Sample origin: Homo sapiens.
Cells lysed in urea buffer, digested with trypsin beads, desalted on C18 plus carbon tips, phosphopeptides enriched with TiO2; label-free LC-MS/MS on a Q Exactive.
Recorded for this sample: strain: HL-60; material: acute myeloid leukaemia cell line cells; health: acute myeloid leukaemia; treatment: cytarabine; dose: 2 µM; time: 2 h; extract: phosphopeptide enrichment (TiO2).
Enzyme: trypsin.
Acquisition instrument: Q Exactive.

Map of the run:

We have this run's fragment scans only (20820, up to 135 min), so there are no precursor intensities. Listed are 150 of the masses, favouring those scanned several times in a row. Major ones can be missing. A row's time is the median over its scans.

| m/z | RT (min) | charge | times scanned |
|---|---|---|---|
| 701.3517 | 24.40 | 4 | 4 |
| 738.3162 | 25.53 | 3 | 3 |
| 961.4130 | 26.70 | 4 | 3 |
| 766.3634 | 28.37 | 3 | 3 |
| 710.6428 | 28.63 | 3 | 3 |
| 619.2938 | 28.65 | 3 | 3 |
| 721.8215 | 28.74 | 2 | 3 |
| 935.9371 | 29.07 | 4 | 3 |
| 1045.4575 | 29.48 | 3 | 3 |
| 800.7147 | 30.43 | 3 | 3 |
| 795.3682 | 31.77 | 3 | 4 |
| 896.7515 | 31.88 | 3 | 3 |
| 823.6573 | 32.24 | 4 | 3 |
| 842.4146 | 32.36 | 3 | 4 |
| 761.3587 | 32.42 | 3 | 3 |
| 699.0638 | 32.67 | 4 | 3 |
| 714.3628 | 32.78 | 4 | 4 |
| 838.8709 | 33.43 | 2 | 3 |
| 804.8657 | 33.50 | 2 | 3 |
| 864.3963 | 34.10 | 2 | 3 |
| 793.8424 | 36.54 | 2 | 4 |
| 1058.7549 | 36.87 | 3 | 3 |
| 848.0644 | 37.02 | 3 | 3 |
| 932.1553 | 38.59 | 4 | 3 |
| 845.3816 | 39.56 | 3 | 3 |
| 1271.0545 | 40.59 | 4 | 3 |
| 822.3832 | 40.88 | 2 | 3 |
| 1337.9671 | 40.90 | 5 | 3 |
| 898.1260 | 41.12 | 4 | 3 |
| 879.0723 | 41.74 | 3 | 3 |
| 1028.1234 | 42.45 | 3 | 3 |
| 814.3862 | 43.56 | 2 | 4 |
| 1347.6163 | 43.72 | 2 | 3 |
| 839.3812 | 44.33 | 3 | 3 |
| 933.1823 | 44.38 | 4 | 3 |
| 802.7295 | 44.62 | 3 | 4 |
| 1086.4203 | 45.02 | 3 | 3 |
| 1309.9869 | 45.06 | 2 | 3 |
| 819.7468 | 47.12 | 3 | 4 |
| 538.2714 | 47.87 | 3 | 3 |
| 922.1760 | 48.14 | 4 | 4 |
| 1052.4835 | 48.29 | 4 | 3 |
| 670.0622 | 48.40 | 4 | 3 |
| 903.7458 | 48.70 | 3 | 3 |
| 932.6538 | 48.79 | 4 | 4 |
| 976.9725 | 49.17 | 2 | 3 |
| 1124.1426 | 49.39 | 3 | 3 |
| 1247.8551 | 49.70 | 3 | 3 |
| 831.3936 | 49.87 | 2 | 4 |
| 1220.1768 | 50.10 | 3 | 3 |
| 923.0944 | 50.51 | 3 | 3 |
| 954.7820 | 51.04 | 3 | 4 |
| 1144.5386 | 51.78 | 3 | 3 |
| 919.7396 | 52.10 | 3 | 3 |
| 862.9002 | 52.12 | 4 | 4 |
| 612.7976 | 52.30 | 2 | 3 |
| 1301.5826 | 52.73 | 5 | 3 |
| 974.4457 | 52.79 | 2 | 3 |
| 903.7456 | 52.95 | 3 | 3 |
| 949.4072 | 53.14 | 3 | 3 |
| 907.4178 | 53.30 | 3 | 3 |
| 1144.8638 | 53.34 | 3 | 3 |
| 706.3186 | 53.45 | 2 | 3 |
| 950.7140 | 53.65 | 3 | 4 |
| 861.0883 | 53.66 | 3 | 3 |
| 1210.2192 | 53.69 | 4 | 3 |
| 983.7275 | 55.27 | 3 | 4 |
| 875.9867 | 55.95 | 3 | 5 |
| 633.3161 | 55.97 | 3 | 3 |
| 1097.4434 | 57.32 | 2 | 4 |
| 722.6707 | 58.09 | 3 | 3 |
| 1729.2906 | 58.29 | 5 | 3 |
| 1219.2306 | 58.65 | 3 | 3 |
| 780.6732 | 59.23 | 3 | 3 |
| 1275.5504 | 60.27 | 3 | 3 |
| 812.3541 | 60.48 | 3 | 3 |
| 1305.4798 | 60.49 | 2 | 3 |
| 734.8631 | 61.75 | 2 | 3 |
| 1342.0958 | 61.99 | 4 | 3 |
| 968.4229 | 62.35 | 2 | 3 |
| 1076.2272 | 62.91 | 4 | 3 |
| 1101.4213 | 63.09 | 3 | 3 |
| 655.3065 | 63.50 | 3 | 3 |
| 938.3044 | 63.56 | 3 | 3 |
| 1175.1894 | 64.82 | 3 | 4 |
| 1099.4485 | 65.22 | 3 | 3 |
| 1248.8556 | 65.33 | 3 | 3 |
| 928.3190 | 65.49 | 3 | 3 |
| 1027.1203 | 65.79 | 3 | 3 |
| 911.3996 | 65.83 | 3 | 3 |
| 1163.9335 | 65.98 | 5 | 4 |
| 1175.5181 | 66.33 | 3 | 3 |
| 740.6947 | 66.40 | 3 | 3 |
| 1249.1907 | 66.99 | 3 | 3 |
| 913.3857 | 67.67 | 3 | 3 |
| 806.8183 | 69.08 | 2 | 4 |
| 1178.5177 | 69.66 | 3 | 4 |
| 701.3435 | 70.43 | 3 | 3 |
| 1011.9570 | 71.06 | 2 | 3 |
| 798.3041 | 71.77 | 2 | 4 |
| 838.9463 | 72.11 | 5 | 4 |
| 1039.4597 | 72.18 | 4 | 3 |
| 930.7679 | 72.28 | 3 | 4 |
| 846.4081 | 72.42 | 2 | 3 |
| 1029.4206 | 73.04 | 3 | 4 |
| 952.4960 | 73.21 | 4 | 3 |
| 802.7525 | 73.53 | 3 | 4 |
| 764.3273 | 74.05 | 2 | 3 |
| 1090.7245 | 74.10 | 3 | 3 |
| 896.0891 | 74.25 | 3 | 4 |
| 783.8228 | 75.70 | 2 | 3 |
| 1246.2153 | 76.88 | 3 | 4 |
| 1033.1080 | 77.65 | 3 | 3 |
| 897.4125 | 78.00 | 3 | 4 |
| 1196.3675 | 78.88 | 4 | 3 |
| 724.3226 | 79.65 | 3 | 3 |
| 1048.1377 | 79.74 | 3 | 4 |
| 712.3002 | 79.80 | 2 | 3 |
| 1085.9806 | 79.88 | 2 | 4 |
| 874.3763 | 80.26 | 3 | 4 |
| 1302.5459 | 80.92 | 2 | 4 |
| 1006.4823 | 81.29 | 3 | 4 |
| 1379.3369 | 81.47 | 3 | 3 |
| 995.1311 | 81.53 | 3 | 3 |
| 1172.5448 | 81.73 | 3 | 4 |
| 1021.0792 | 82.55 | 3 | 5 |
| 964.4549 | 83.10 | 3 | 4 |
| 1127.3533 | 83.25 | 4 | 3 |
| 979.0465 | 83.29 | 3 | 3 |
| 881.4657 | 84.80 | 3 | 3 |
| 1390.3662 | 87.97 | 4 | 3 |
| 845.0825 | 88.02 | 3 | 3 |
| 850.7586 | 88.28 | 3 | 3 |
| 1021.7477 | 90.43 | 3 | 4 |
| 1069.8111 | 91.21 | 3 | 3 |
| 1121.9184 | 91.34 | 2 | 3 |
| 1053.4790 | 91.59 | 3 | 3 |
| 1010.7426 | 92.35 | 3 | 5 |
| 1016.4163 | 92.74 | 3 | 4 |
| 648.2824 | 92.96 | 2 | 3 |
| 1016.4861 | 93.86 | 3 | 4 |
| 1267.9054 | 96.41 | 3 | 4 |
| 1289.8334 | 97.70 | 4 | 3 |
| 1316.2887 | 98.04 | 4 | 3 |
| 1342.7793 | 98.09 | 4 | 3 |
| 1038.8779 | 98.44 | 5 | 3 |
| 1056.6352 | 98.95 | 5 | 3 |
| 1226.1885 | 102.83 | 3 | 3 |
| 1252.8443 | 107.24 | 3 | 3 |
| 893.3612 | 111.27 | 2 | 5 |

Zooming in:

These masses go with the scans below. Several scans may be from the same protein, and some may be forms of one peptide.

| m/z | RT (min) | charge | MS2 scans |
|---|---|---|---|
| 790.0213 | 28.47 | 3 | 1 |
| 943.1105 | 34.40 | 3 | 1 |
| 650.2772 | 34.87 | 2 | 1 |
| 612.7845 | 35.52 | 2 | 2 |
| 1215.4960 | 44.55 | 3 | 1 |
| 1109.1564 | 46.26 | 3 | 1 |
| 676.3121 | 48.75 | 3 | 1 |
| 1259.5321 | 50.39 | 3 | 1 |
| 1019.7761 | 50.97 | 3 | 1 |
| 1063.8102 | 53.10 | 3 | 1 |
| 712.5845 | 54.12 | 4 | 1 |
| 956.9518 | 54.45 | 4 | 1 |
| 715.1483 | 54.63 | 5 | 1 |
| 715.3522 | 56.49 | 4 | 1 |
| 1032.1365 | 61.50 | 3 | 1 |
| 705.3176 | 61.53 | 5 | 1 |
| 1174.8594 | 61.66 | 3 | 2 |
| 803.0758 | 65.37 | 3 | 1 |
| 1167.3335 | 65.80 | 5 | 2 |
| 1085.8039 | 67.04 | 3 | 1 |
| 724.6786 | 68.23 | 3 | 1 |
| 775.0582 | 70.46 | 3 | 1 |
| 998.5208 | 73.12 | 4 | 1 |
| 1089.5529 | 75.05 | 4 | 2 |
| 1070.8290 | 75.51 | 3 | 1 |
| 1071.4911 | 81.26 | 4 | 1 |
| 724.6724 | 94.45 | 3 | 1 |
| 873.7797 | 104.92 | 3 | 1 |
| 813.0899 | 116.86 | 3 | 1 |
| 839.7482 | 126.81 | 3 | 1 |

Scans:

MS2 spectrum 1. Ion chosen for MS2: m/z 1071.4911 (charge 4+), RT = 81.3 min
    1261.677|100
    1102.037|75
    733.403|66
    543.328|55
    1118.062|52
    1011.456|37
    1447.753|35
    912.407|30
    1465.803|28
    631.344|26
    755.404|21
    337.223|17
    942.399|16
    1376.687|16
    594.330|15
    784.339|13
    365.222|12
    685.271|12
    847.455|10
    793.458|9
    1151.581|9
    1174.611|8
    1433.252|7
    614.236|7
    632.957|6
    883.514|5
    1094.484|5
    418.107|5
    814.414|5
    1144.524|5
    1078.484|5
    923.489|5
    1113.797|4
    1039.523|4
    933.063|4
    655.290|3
Top hit: LWTLSANDMEDDSMDLIDS[+79.9663]DELLDPEDLKKPDPASLR, tentative
Protein: Anamorsin (CIAPIN1, Q6FI81), if the peptide is right
Fragment matches: 543.328 -> y5, 755.404 -> y7, 883.514 -> y8, 1465.803 -> y13, 733.403 -> y13++, 847.455 -> y15++, 1118.062 -> y20-H3PO4++, 1174.611 -> y21-H3PO4++

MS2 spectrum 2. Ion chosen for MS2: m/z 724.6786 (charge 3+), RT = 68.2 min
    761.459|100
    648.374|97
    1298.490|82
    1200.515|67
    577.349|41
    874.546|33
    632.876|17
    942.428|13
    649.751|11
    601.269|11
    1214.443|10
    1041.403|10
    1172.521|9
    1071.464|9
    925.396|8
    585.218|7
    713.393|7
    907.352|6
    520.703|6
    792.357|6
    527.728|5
Top hit: S[+79.9663]NSGRELTDEEILASVMIK, tentative; alternatively SNS[+79.9663]GRELTDEEILASVMIK, doubtful; alternatively SNSGRELT[+79.9663]DEEILASVMIK, doubtful
Protein: WD repeat-containing protein 44 (WDR44, Q5JSH3)
Fragment matches under the best match: 648.374 -> y6, 761.459 -> y7, 874.546 -> y8, 925.396 -> b8, 520.703 -> b9++, 585.218 -> b10++, 1298.490 -> b11, 649.751 -> b11++, 907.352 -> b8-H2O, 942.428 -> b9-H3PO4, 1071.464 -> b10-H3PO4, 1200.515 -> b11-H3PO4

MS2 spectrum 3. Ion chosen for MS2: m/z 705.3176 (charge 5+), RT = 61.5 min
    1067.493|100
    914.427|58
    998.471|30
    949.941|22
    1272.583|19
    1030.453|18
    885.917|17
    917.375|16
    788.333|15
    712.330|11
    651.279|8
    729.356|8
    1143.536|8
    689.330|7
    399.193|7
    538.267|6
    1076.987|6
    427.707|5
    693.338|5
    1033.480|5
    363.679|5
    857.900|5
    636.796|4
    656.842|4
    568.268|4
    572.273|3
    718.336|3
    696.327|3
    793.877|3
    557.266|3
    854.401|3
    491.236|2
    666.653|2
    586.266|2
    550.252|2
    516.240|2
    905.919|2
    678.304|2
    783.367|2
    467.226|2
Top hit: STAPS[+79.9663]AAASASASAAASSPAGGGAEALELLEHC[+57.0215]GVC[+57.0215]R, doubtful; alternatively STAPSAAAS[+79.9663]ASASAAASSPAGGGAEALELLEHC[+57.0215]GVC[+57.0215]R, doubtful; alternatively S[+79.9663]TAPSAAASASASAAASSPAGGGAEALELLEHC[+57.0215]GVC[+57.0215]R, doubtful; alternatively ST[+79.9663]APSAAASASASAAASSPAGGGAEALELLEHC[+57.0215]GVC[+57.0215]R, doubtful
Protein: Transcription intermediary factor 1-beta (TRIM28, Q13263), if the peptide is right
Fragment matches under the best match: 491.236 -> y4, 651.279 -> y5, 788.333 -> y6, 917.375 -> y7, 1030.453 -> y8, 1143.536 -> y9, 572.273 -> y9++, 1272.583 -> y10, 636.796 -> y10++, 693.338 -> y11++, 885.917 -> y16++, 914.427 -> y17++, 949.941 -> y18++, 998.471 -> y19++, 905.919 -> y17-NH3++, 1033.480 -> y20-NH3++, 1076.987 -> y21-NH3++, 568.268 -> b7-H3PO4

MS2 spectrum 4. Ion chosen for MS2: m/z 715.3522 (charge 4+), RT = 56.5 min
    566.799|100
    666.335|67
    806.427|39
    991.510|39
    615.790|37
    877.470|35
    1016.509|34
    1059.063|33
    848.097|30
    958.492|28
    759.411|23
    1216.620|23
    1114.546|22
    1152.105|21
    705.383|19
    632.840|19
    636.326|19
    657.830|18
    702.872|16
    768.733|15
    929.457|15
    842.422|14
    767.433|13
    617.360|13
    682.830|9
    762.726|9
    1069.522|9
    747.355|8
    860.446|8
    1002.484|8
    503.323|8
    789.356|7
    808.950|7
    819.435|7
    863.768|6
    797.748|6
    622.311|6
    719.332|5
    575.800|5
Top hit: S[+79.9663]LSTSGESLYHVLGLDKNATSDDIKK, doubtful; alternatively SLS[+79.9663]TSGESLYHVLGLDKNATSDDIKK, doubtful; alternatively SLSTS[+79.9663]GESLYHVLGLDKNATSDDIKK, doubtful; alternatively SLST[+79.9663]SGESLYHVLGLDKNATSDDIKK, doubtful
Protein: DnaJ homolog subfamily C member 5 (DNAJC5, Q9H3Z4)
Fragment matches under the best match: 503.323 -> y4, 705.383 -> y6, 806.427 -> y7, 877.470 -> y8, 991.510 -> y9, 702.872 -> y13++, 759.411 -> y14++, 808.950 -> y15++, 1059.063 -> y19++, 1152.105 -> y21++, 860.446 -> y8-NH3, 1216.620 -> y11-H2O, 622.311 -> b12-H3PO4++

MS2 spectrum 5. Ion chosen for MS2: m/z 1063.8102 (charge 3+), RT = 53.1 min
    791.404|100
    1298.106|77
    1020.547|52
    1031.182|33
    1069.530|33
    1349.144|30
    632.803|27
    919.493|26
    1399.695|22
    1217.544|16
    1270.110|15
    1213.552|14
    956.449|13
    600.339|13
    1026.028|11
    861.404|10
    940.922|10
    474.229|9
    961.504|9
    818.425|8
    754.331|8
Top hit: FFTTGSDS[+79.9663]ESESSLSGEELVTKPVGGNYGK, tentative; alternatively FFTTGS[+79.9663]DSESESSLSGEELVTKPVGGNYGK, doubtful; alternatively FFTTGSDSES[+79.9663]ESSLSGEELVTKPVGGNYGK, doubtful
Protein: Eukaryotic translation initiation factor 3 subunit C-like protein (EIF3CL, B5ME19) (or a close relative), if the peptide is right
Fragment matches under the best match: 791.404 -> y8, 919.493 -> y9, 1020.547 -> y10, 961.504 -> y19++, 1026.028 -> y20++, 1069.530 -> y21++, 1217.544 -> y23++, 1298.106 -> y26-H3PO4++

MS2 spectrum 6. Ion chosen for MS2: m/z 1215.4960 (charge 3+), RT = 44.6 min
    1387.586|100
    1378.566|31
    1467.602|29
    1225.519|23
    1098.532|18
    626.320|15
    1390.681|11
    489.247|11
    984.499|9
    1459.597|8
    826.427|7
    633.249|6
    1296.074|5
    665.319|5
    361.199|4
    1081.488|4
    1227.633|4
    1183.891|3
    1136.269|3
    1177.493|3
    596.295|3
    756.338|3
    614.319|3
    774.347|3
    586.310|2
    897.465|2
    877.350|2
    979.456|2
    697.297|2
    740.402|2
Top hit: TGPTSGLC[+57.0215]PSAS[+79.9663]PEEDEESEDYQNSASIHQWR, tentative; alternatively TGPTSGLC[+57.0215]PS[+79.9663]ASPEEDEESEDYQNSASIHQWR, doubtful; alternatively TGPTSGLC[+57.0215]PSASPEEDEES[+79.9663]EDYQNSASIHQWR, doubtful
Protein: Linker for activation of T-cells family member 2 (LAT2, Q9GZY6)
Fragment matches under the best match: 361.199 -> y2, 626.320 -> y4, 826.427 -> y6, 897.465 -> y7, 984.499 -> y8, 1098.532 -> y9, 614.319 -> b7, 774.347 -> b8, 1378.566 -> y23-H2O++, 596.295 -> b7-H2O, 756.338 -> b8-H2O

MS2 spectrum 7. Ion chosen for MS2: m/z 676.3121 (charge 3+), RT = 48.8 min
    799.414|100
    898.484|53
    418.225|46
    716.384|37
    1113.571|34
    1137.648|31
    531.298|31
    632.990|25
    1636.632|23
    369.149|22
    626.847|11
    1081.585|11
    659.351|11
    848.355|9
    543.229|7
Top hit: EEQSQITSQVT[+79.9663]GQIGWR, fairly confident
Protein: AP-2 complex subunit mu (AP2M1, Q96CW1)
Fragment matches: 418.225 -> y3, 531.298 -> y4, 659.351 -> y5, 716.384 -> y6, 799.414 -> y7-H3PO4, 898.484 -> y8-H3PO4, 1113.571 -> y10-H3PO4

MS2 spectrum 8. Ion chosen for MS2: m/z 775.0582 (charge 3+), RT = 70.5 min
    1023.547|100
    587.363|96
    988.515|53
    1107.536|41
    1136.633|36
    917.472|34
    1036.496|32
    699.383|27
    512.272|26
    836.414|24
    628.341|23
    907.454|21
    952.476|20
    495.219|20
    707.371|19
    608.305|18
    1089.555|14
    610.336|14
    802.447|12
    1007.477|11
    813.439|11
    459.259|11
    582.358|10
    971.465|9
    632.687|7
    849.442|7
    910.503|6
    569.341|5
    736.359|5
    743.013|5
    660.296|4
Top hit: VS[+79.9663]LERLDLDLTADSQPPVFK, fairly confident
Protein: Transcription intermediary factor 1-beta (TRIM28, Q13263)
Fragment matches: 587.363 -> y5, 802.447 -> y7, 917.472 -> y8, 988.515 -> y9, 1089.555 -> y10, 971.465 -> y9-NH3, 707.371 -> y13-NH3++, 1023.547 -> b9-H3PO4, 512.272 -> b9-H3PO4++, 1136.633 -> b10-H3PO4

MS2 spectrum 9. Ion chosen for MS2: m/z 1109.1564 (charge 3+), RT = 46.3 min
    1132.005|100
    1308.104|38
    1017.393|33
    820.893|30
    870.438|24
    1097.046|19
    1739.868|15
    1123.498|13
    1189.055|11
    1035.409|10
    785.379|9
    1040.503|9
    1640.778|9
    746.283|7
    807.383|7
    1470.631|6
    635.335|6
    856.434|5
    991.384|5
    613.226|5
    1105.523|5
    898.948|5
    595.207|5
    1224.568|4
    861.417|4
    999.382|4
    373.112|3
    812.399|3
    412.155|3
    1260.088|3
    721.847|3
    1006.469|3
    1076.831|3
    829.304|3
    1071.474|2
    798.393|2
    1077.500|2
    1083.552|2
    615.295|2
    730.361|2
Top hit: KYTELPHGAISEDQAVGPADIPC[+57.0215]DSTGQTST[+79.9663], doubtful; alternatively KYTELPHGAISEDQAVGPADIPC[+57.0215]DS[+79.9663]TGQTST, doubtful; alternatively KYTELPHGAISEDQAVGPADIPC[+57.0215]DSTGQTS[+79.9663]T, doubtful
Protein: dCTP pyrophosphatase 1 (DCTPP1, Q9H773), if the peptide is right
Fragment matches under the best match: 635.335 -> b5, 785.379 -> b14++, 1640.778 -> b15, 820.893 -> b15++, 1739.868 -> b16, 870.438 -> b16++, 898.948 -> b17++, 1040.503 -> b20++, 1097.046 -> b21++, 1035.409 -> y10-H3PO4, 812.399 -> b15-NH3++, 861.417 -> b16-H2O++

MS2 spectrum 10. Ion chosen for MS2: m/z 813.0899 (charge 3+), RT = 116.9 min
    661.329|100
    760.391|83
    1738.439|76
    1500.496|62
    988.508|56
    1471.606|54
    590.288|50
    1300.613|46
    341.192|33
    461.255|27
Top hit: SASLLS[+79.9663]LQTELLLDLVAEAQSR, doubtful; alternatively S[+79.9663]ASLLSLQTELLLDLVAEAQSR, doubtful; alternatively SAS[+79.9663]LLSLQTELLLDLVAEAQSR, doubtful; alternatively SASLLSLQT[+79.9663]ELLLDLVAEAQSR, doubtful
Protein: G-protein-signaling modulator 3 (GPSM3, Q9Y4H4), if the peptide is right
Fragment matches under the best match: 461.255 -> y4, 590.288 -> y5, 661.329 -> y6, 760.391 -> y7, 988.508 -> y9

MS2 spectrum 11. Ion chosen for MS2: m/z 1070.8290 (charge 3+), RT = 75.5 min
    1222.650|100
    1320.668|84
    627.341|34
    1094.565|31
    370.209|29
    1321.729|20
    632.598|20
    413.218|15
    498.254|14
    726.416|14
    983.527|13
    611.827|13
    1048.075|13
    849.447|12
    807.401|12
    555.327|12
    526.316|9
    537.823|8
Top hit: QLQPASELWSS[+79.9663]DGAAGLVGS[+79.9663]LQEVTIHEK, doubtful; alternatively QLQPAS[+79.9663]ELWSSDGAAGLVGS[+79.9663]LQEVTIHEK, doubtful; alternatively QLQPASELWS[+79.9663]SDGAAGLVGS[+79.9663]LQEVTIHEK, doubtful
Protein: Anaphase-promoting complex subunit 1 (ANAPC1, Q9H1A4)
Fragment matches under the best match: 413.218 -> y3, 627.341 -> y5, 726.416 -> y6, 983.527 -> y8, 370.209 -> b3, 1222.650 -> y11-H3PO4, 611.827 -> y11-H3PO4++, 1321.729 -> y12-H3PO4, 849.447 -> b8-H2O, 498.254 -> PASEL internal

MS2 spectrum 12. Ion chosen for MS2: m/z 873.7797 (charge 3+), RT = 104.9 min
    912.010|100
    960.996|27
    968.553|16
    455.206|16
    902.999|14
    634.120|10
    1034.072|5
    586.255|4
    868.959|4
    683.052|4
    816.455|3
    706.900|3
Top hit: [-17.0265]-QLTEMLPSILNQLGADSLTS[+79.9663]LRR, doubtful; alternatively [-17.0265]-QLTEMLPSILNQLGADS[+79.9663]LTSLRR, doubtful; alternatively [-17.0265]-QLTEMLPSILNQLGADSLT[+79.9663]SLRR, doubtful
Protein: Transcription factor BTF3 (BTF3, P20290), if the peptide is right
Fragment matches under the best match: 868.959 -> y15++, 960.996 -> y17++, 455.206 -> b4, 586.255 -> b5, 912.010 -> y17-H3PO4++, 968.553 -> y18-H3PO4++, 1034.072 -> y19-H3PO4++

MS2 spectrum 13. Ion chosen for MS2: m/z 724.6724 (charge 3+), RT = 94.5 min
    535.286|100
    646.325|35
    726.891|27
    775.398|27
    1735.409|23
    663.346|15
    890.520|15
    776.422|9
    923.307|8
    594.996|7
Top hit: [+42.0106]-AAASVT[+79.9663]PPGS[+79.9663]LELLQPGFSK, doubtful; alternatively [+42.0106]-AAAS[+79.9663]VT[+79.9663]PPGSLELLQPGFSK, doubtful; alternatively [+42.0106]-AAAS[+79.9663]VTPPGS[+79.9663]LELLQPGFSK, doubtful
Protein: TNF receptor-associated factor 2 (TRAF2, Q12933), if the peptide is right
Fragment matches under the best match: 535.286 -> y5, 663.346 -> y6, 776.422 -> y7, 775.398 -> y14++, 646.325 -> y6-NH3

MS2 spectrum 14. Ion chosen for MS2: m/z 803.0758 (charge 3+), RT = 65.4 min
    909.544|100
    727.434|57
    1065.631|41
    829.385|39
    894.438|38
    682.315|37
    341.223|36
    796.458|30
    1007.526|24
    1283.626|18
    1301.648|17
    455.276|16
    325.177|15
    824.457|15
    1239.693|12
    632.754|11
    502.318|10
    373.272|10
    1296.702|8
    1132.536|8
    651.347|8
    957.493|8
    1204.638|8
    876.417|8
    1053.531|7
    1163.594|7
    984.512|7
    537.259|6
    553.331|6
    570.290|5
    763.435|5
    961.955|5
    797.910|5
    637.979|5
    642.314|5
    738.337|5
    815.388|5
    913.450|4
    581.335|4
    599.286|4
Top hit: QTLPISGSQTGSSGVIS[+79.9663]PQELLK, fairly confident
Protein: mRNA-decapping enzyme 1B (DCP1B, Q8IZD4)
Fragment matches: 502.318 -> y4, 727.434 -> y6, 894.438 -> y7, 1007.526 -> y8, 1163.594 -> y10, 553.331 -> b5, 1301.648 -> b14, 796.458 -> y7-H3PO4, 876.417 -> y7-H2O, 909.544 -> y8-H3PO4, 455.276 -> y8-H3PO4++, 1065.631 -> y10-H3PO4, 1239.693 -> y12-H3PO4, 1296.702 -> y13-H3PO4, 1053.531 -> b11-NH3, 1283.626 -> b14-H2O, 570.290 -> PISGSQ internal

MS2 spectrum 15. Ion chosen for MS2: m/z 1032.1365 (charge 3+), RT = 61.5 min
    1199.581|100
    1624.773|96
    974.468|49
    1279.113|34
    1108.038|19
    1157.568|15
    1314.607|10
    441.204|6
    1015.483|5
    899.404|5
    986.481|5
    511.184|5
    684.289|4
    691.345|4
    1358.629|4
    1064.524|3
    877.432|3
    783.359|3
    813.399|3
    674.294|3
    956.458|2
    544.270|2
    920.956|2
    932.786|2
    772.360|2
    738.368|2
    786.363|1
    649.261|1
Top hit: S[+79.9663]NSGLGGEVSGVMSKPNVDPQPWFQDGPK, tentative; alternatively SNS[+79.9663]GLGGEVSGVMSKPNVDPQPWFQDGPK, doubtful; alternatively SNSGLGGEVS[+79.9663]GVMSKPNVDPQPWFQDGPK, doubtful
Protein: LIM domain-containing protein 1 (LIMD1, Q9UGP4)
Fragment matches under the best match: 544.270 -> y5, 691.345 -> y6, 974.468 -> y8, 1199.581 -> y10, 1314.607 -> y11, 1624.773 -> y14, 956.458 -> y8-H2O, 441.204 -> b5-H3PO4, 684.289 -> b8-H3PO4, 783.359 -> b9-H3PO4, 674.294 -> PWFQD internal

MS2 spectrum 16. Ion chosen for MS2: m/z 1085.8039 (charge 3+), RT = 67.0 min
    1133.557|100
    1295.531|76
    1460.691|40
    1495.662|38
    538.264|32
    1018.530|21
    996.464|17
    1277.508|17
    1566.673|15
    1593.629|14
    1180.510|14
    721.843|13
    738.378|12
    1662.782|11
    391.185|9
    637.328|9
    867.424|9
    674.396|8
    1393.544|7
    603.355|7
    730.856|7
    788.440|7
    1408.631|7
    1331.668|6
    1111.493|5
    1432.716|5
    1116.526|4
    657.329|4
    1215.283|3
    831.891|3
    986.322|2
Top hit: RYGLLANTEDPTEMASLDS[+79.9663]DEETVFESR, confident
Protein: Protein FAM174C (FAM174C, Q9BVV8)
Fragment matches: 538.264 -> y4, 637.328 -> y5, 738.378 -> y6, 867.424 -> y7, 996.464 -> y8, 1111.493 -> y9, 1593.629 -> y13, 603.355 -> b5, 674.396 -> b6, 788.440 -> b7, 1018.530 -> b9, 1133.557 -> b10, 1331.668 -> b12, 1460.691 -> b13, 730.856 -> b13++, 1662.782 -> b15, 831.891 -> b15++, 1180.510 -> y10-H3PO4, 1295.531 -> y11-H3PO4, 1408.631 -> y12-H3PO4, 1495.662 -> y13-H3PO4, 1566.673 -> y14-H3PO4, 1116.526 -> b10-NH3, 657.329 -> b12-H2O++, 721.843 -> b13-H2O++

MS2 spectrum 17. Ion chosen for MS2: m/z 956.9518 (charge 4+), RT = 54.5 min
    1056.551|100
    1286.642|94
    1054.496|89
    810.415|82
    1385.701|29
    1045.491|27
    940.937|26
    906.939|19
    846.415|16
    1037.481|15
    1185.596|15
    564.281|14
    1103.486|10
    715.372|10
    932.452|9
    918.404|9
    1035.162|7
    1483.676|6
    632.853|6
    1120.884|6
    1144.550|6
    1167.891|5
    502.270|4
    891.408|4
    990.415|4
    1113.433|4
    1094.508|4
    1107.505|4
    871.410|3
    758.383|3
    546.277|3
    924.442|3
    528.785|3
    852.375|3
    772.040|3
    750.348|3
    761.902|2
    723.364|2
Top hit: NIS[+79.9663]AGSLGSLLGHHHGQGAESDPHVTEPLMGGVPETR, doubtful; alternatively NISAGS[+79.9663]LGSLLGHHHGQGAESDPHVTEPLMGGVPETR, doubtful; alternatively NISAGSLGS[+79.9663]LLGHHHGQGAESDPHVTEPLMGGVPETR, doubtful; alternatively NISAGSLGSLLGHHHGQGAES[+79.9663]DPHVTEPLMGGVPETR, doubtful
Protein: Anion exchange protein 2 (SLC4A2, P04920)
Fragment matches under the best match: 502.270 -> y4, 715.372 -> y7, 846.415 -> y8, 1056.551 -> y10, 528.785 -> y10++, 1185.596 -> y11, 1286.642 -> y12, 1385.701 -> y13, 810.415 -> y15++, 1103.486 -> b22++, 1037.481 -> b30+++, 1054.496 -> b22-H3PO4++, 932.452 -> parent-H3PO4++++, 564.281 -> PHVTE internal

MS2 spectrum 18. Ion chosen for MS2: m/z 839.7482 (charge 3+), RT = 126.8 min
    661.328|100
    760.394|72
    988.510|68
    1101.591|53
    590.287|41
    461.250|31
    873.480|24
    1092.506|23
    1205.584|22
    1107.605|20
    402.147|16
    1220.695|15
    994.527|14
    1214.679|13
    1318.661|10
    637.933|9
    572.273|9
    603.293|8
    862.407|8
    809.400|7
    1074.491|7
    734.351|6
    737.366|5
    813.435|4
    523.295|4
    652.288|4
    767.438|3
Top hit: S[+79.9663]ASLLS[+79.9663]LQTELLLDLVAEAQSR, tentative; alternatively S[+79.9663]AS[+79.9663]LLSLQTELLLDLVAEAQSR, doubtful; alternatively SAS[+79.9663]LLS[+79.9663]LQTELLLDLVAEAQSR, doubtful
Protein: G-protein-signaling modulator 3 (GPSM3, Q9Y4H4)
Fragment matches under the best match: 461.250 -> y4, 590.287 -> y5, 661.328 -> y6, 760.394 -> y7, 873.480 -> y8, 988.510 -> y9, 1101.591 -> y10, 1214.679 -> y11, 572.273 -> y5-H2O, 734.351 -> b7-H3PO4, 862.407 -> b8-H3PO4, 1092.506 -> b10-H3PO4, 1205.584 -> b11-H3PO4, 1318.661 -> b12-H3PO4

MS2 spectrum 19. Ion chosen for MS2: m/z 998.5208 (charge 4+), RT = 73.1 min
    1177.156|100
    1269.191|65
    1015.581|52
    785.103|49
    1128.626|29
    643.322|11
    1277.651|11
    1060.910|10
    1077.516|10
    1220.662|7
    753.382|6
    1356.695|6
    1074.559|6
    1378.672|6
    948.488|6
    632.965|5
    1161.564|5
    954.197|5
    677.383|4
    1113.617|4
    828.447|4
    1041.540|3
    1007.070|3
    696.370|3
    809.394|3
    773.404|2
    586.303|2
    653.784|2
Top hit: GGTLGGGTLGPPS[+79.9663]PPGAPSPPEPGGEIELVFRPHPLLVEK, doubtful; alternatively GGTLGGGT[+79.9663]LGPPSPPGAPSPPEPGGEIELVFRPHPLLVEK, doubtful; alternatively GGT[+79.9663]LGGGTLGPPSPPGAPSPPEPGGEIELVFRPHPLLVEK, doubtful
Protein: E3 ubiquitin-protein ligase RING1 (RING1, Q06587), if the peptide is right
Fragment matches under the best match: 1015.581 -> y18++, 677.383 -> y18+++, 1128.626 -> y20++, 1177.156 -> y21++, 785.103 -> y21+++, 1220.662 -> y22++, 1269.191 -> y23++, 1007.070 -> y18-NH3++, 696.370 -> b9-H2O, 753.382 -> b10-H2O, 1356.695 -> b17-H3PO4

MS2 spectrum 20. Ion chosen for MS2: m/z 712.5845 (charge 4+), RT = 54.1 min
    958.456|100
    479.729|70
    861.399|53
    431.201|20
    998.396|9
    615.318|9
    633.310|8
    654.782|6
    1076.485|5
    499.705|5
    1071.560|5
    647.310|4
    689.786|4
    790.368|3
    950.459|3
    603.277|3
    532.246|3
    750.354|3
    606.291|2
Top hit: LSYPPHSVS[+79.9663]PTDINTSLPPMSSFHR, doubtful; alternatively LS[+79.9663]YPPHSVSPTDINTSLPPMSSFHR, doubtful; alternatively LSYPPHS[+79.9663]VSPTDINTSLPPMSSFHR, doubtful
Protein: Transcription factor 12 (TCF12, Q99081), if the peptide is right
Fragment matches under the best match: 633.310 -> y5, 861.399 -> y7, 431.201 -> y7++, 958.456 -> y8, 479.729 -> y8++, 950.459 -> b9-H3PO4

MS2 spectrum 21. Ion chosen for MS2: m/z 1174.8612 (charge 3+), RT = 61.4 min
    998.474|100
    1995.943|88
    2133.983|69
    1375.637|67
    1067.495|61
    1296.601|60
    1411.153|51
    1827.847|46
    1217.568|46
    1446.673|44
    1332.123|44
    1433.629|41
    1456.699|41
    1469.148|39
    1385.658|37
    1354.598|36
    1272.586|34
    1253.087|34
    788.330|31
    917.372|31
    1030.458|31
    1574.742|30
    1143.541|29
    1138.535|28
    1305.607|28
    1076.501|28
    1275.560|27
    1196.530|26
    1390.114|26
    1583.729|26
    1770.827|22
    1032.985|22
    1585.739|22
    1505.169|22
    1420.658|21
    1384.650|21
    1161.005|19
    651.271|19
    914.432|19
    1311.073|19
Top hit: STAPSAAASASASAAASS[+79.9663]PAGGGAEALELLEHC[+57.0215]GVC[+57.0215]R, confident
Protein: Transcription intermediary factor 1-beta (TRIM28, Q13263)
Fragment matches: 651.271 -> y5, 788.330 -> y6, 917.372 -> y7, 1030.458 -> y8, 1143.541 -> y9, 1272.586 -> y10, 1385.658 -> y11, 1456.699 -> y12, 1585.739 -> y13, 1770.827 -> y16, 1827.847 -> y17, 914.432 -> y17++, 1995.943 -> y19, 998.474 -> y19++, 1161.005 -> y22++, 1196.530 -> y23++, 1275.560 -> y25++, 1311.073 -> y26++, 1354.598 -> y27++, 1390.114 -> y28++, 1433.629 -> y29++, 1469.148 -> y30++, 1032.985 -> y20-H3PO4++, 1076.501 -> y21-H3PO4++, 1305.607 -> y27-H3PO4++, 1384.650 -> y29-H3PO4++

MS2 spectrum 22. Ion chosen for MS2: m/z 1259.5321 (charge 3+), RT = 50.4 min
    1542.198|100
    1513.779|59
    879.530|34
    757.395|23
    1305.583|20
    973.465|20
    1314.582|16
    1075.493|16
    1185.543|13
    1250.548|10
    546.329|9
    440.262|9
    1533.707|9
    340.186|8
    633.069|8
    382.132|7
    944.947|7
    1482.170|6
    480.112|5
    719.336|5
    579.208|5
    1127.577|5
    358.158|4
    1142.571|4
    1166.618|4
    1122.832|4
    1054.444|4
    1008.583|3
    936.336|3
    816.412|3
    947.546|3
Top hit: [-17.0265]-QGSGS[+79.9663]SQPMEVQEGYGFGSGDDPYSSAEPHVSGVKR, doubtful; alternatively [-17.0265]-QGS[+79.9663]GSSQPMEVQEGYGFGSGDDPYSSAEPHVSGVKR, doubtful; alternatively [-17.0265]-QGSGSSQPMEVQEGYGFGS[+79.9663]GDDPYSSAEPHVSGVKR, doubtful
Protein: Transcription intermediary factor 1-beta (TRIM28, Q13263), if the peptide is right
Fragment matches under the best match: 546.329 -> y5, 879.530 -> y8, 440.262 -> y8++, 1166.618 -> y11, 1513.779 -> y14, 757.395 -> y14++, 480.112 -> b5, 382.132 -> b5-H3PO4

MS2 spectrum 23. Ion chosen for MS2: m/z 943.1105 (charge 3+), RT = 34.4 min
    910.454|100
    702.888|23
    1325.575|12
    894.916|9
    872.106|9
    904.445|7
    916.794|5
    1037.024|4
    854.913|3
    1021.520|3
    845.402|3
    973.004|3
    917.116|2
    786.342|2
Top hit: DGGGVRDEGPAAAGDGLGRPLGPT[+79.9663]PSQSR, doubtful; alternatively DGGGVRDEGPAAAGDGLGRPLGPTPSQS[+79.9663]R, doubtful; alternatively DGGGVRDEGPAAAGDGLGRPLGPTPS[+79.9663]QSR, doubtful
Protein: Solute carrier family 12 member 2 (SLC12A2, P55011), if the peptide is right
Fragment matches under the best match: 786.342 -> b8, 1325.575 -> b15, 854.913 -> b19++, 1037.024 -> b23++, 702.888 -> y14-H3PO4++, 894.916 -> b20-NH3++, 910.454 -> parent-H3PO4+++

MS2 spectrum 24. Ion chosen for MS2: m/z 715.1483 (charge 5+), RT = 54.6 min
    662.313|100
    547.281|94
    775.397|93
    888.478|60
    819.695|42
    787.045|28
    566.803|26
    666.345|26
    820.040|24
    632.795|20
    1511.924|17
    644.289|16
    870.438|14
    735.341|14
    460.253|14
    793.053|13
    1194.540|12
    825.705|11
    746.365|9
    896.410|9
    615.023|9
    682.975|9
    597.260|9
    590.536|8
Top hit: LHHSLSFSGFPSGHHQPPGGLES[+79.9663]PLLLDSPTSR, doubtful; alternatively LHHS[+79.9663]LSFSGFPSGHHQPPGGLESPLLLDSPTSR, doubtful; alternatively LHHSLS[+79.9663]FSGFPSGHHQPPGGLESPLLLDSPTSR, doubtful; alternatively LHHSLSFS[+79.9663]GFPSGHHQPPGGLESPLLLDSPTSR, doubtful
Protein: mRNA decay activator protein ZFP36L2 (ZFP36L2, P47974), if the peptide is right
Fragment matches under the best match: 460.253 -> y4, 547.281 -> y5, 662.313 -> y6, 775.397 -> y7, 888.478 -> y8, 746.365 -> b14++, 644.289 -> PSGHHQ internal

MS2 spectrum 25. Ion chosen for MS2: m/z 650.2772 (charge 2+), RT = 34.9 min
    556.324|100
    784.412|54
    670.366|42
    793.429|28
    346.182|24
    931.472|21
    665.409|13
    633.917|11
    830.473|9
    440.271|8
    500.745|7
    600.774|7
Top hit: S[+79.9663]NSFNNPLGNR, tentative; alternatively SNS[+79.9663]FNNPLGNR, tentative
Protein: Serine/threonine-protein kinase LATS1 (LATS1, O95835)
Fragment matches under the best match: 346.182 -> y3, 556.324 -> y5, 670.366 -> y6, 784.412 -> y7, 931.472 -> y8, 500.745 -> y9-H2O++

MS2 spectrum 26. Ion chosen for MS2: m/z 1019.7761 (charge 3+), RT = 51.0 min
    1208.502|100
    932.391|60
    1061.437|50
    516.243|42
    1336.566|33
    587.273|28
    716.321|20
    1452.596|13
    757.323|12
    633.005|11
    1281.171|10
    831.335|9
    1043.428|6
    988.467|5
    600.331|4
Top hit: IKGSS[+79.9663]PGIQDTLEAEDGAFETDEAPEDR, leaning; alternatively IKGS[+79.9663]SPGIQDTLEAEDGAFETDEAPEDR, doubtful; alternatively IKGSSPGIQDT[+79.9663]LEAEDGAFETDEAPEDR, doubtful
Protein: WD repeat-containing protein 3 (WDR3, Q9UNX4)
Fragment matches under the best match: 516.243 -> y4, 587.273 -> y5, 716.321 -> y6, 831.335 -> y7, 932.391 -> y8, 1061.437 -> y9, 1208.502 -> y10, 1336.566 -> y12, 1043.428 -> y9-H2O

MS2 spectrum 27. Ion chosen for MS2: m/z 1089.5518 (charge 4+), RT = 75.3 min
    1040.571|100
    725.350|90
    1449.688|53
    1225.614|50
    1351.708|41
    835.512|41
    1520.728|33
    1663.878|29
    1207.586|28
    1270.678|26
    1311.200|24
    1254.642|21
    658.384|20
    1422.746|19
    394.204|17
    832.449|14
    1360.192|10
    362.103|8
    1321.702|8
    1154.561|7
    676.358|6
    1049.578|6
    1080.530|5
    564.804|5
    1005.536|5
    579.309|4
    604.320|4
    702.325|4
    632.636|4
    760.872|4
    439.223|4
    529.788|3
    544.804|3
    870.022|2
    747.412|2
Top hit: unidentified

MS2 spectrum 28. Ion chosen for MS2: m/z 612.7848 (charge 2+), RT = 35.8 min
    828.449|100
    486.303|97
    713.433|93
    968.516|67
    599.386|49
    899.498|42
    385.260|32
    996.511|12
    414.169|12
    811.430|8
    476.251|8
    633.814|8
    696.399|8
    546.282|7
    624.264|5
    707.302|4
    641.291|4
Top hit: SAS[+79.9663]ADNLTLPR, fairly confident; alternatively S[+79.9663]ASADNLTLPR, doubtful
Protein: Cyclin-Y (CCNY, Q8ND76)
Fragment matches under the best match: 385.260 -> y3, 486.303 -> y4, 599.386 -> y5, 713.433 -> y6, 828.449 -> y7, 899.498 -> y8, 696.399 -> y6-NH3, 811.430 -> y7-NH3, 968.516 -> y9-H3PO4, 414.169 -> b5-H3PO4, 641.291 -> b7-H3PO4

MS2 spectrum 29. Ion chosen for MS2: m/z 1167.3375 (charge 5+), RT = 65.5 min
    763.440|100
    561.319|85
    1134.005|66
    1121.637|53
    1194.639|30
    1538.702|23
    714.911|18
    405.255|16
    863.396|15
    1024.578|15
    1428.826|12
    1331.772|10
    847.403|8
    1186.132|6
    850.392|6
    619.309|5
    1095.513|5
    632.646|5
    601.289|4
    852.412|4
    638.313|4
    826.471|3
Top hit: not identified

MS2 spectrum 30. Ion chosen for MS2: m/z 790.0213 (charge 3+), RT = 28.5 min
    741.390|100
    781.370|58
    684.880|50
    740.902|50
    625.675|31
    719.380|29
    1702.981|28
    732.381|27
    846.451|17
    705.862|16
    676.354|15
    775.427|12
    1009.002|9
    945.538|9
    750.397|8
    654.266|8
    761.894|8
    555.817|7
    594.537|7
Top hit: NASMNTQHGTAT[+79.9663]EVAVETTTPK, doubtful; alternatively NAS[+79.9663]MNTQHGTATEVAVETTTPK, doubtful; alternatively NASMNTQHGT[+79.9663]ATEVAVETTTPK, doubtful; alternatively NASMNT[+79.9663]QHGTATEVAVETTTPK, doubtful
Protein: Tyrosine-protein kinase BAZ1B (BAZ1B, Q9UIG0), if the peptide is right
Fragment matches under the best match: 676.354 -> y6, 775.427 -> y7, 846.451 -> y8, 945.538 -> y9

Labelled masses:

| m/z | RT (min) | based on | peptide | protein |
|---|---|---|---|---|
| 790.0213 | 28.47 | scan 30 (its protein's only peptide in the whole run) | NASMNTQHGTAT[+79.9663]EVAVETTTPK (only a guess) | BAZ1B, if the peptide is right (rests on one peptide) |
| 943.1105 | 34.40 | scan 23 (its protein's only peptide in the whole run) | DGGGVRDEGPAAAGDGLGRPLGPT[+79.9663]PSQSR (only a guess) | SLC12A2, if the peptide is right (rests on one peptide) |
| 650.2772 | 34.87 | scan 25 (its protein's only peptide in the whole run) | S[+79.9663]NSFNNPLGNR (site uncertain) | LATS1 (rests on one peptide) |
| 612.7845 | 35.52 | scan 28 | SAS[+79.9663]ADNLTLPR (site uncertain) | CCNY |
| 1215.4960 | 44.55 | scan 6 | TGPTSGLC[+57.0215]PSAS[+79.9663]PEEDEESEDYQNSASIHQWR (site uncertain) | LAT2 |
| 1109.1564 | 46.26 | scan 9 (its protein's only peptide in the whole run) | KYTELPHGAISEDQAVGPADIPC[+57.0215]DSTGQTST[+79.9663] (only a guess) | DCTPP1, if the peptide is right (rests on one peptide) |
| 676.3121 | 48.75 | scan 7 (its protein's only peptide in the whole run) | EEQSQITSQVT[+79.9663]GQIGWR | AP2M1 (rests on one peptide) |
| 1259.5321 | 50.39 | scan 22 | [-17.0265]-QGSGS[+79.9663]SQPMEVQEGYGFGSGDDPYSSAEPHVSGVKR (only a guess) | TRIM28, if the peptide is right |
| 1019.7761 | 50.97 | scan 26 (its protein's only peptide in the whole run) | IKGSS[+79.9663]PGIQDTLEAEDGAFETDEAPEDR (site uncertain) | WDR3 (rests on one peptide) |
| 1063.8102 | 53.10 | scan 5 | FFTTGSDS[+79.9663]ESESSLSGEELVTKPVGGNYGK (only a guess) | EIF3CL (or a close relative), if the peptide is right |
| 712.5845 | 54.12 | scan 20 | LSYPPHSVS[+79.9663]PTDINTSLPPMSSFHR (only a guess) | TCF12, if the peptide is right |
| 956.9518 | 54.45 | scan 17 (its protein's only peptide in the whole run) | NIS[+79.9663]AGSLGSLLGHHHGQGAESDPHVTEPLMGGVPETR (site uncertain) | SLC4A2 (rests on one peptide) |
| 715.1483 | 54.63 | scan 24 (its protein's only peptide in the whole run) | LHHSLSFSGFPSGHHQPPGGLES[+79.9663]PLLLDSPTSR (only a guess) | ZFP36L2, if the peptide is right (rests on one peptide) |
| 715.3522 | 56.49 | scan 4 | S[+79.9663]LSTSGESLYHVLGLDKNATSDDIKK (site uncertain) | DNAJC5 |
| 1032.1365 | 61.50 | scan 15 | S[+79.9663]NSGLGGEVSGVMSKPNVDPQPWFQDGPK (site uncertain) | LIMD1 |
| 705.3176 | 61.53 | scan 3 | STAPS[+79.9663]AAASASASAAASSPAGGGAEALELLEHC[+57.0215]GVC[+57.0215]R (only a guess) | TRIM28, if the peptide is right |
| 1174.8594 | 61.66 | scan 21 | STAPSAAASASASAAASS[+79.9663]PAGGGAEALELLEHC[+57.0215]GVC[+57.0215]R | TRIM28 |
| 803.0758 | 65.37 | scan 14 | QTLPISGSQTGSSGVIS[+79.9663]PQELLK | DCP1B |
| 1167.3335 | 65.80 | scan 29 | unassigned | - |
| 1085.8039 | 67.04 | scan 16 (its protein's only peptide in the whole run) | RYGLLANTEDPTEMASLDS[+79.9663]DEETVFESR | FAM174C (rests on one peptide) |
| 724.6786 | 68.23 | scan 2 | S[+79.9663]NSGRELTDEEILASVMIK (site uncertain) | WDR44 |
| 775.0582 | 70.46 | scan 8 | VS[+79.9663]LERLDLDLTADSQPPVFK | TRIM28 |
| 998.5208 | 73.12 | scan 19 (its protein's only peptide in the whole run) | GGTLGGGTLGPPS[+79.9663]PPGAPSPPEPGGEIELVFRPHPLLVEK (only a guess) | RING1, if the peptide is right (rests on one peptide) |
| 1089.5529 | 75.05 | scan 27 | unassigned | - |
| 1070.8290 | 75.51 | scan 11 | QLQPASELWSS[+79.9663]DGAAGLVGS[+79.9663]LQEVTIHEK (site uncertain) | ANAPC1 |
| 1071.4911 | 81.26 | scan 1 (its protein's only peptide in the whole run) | LWTLSANDMEDDSMDLIDS[+79.9663]DELLDPEDLKKPDPASLR (uncertain) | CIAPIN1, if the peptide is right (rests on one peptide) |
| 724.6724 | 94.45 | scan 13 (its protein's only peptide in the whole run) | [+42.0106]-AAASVT[+79.9663]PPGS[+79.9663]LELLQPGFSK (only a guess) | TRAF2, if the peptide is right (rests on one peptide) |
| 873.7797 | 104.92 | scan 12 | [-17.0265]-QLTEMLPSILNQLGADSLTS[+79.9663]LRR (only a guess) | BTF3, if the peptide is right |
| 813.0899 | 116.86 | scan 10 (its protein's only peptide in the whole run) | SASLLS[+79.9663]LQTELLLDLVAEAQSR (only a guess) | GPSM3, if the peptide is right (rests on one peptide) |
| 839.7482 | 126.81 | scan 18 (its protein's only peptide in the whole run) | S[+79.9663]ASLLS[+79.9663]LQTELLLDLVAEAQSR (site uncertain) | GPSM3 (rests on one peptide) |

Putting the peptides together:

- Scans 8 and 21: 2 peptides of Transcription intermediary factor 1-beta (TRIM28, Q13263). These scans cover residues 33-69 and 488-507 of its 835 residues. Scans 3 and 22 may belong here too.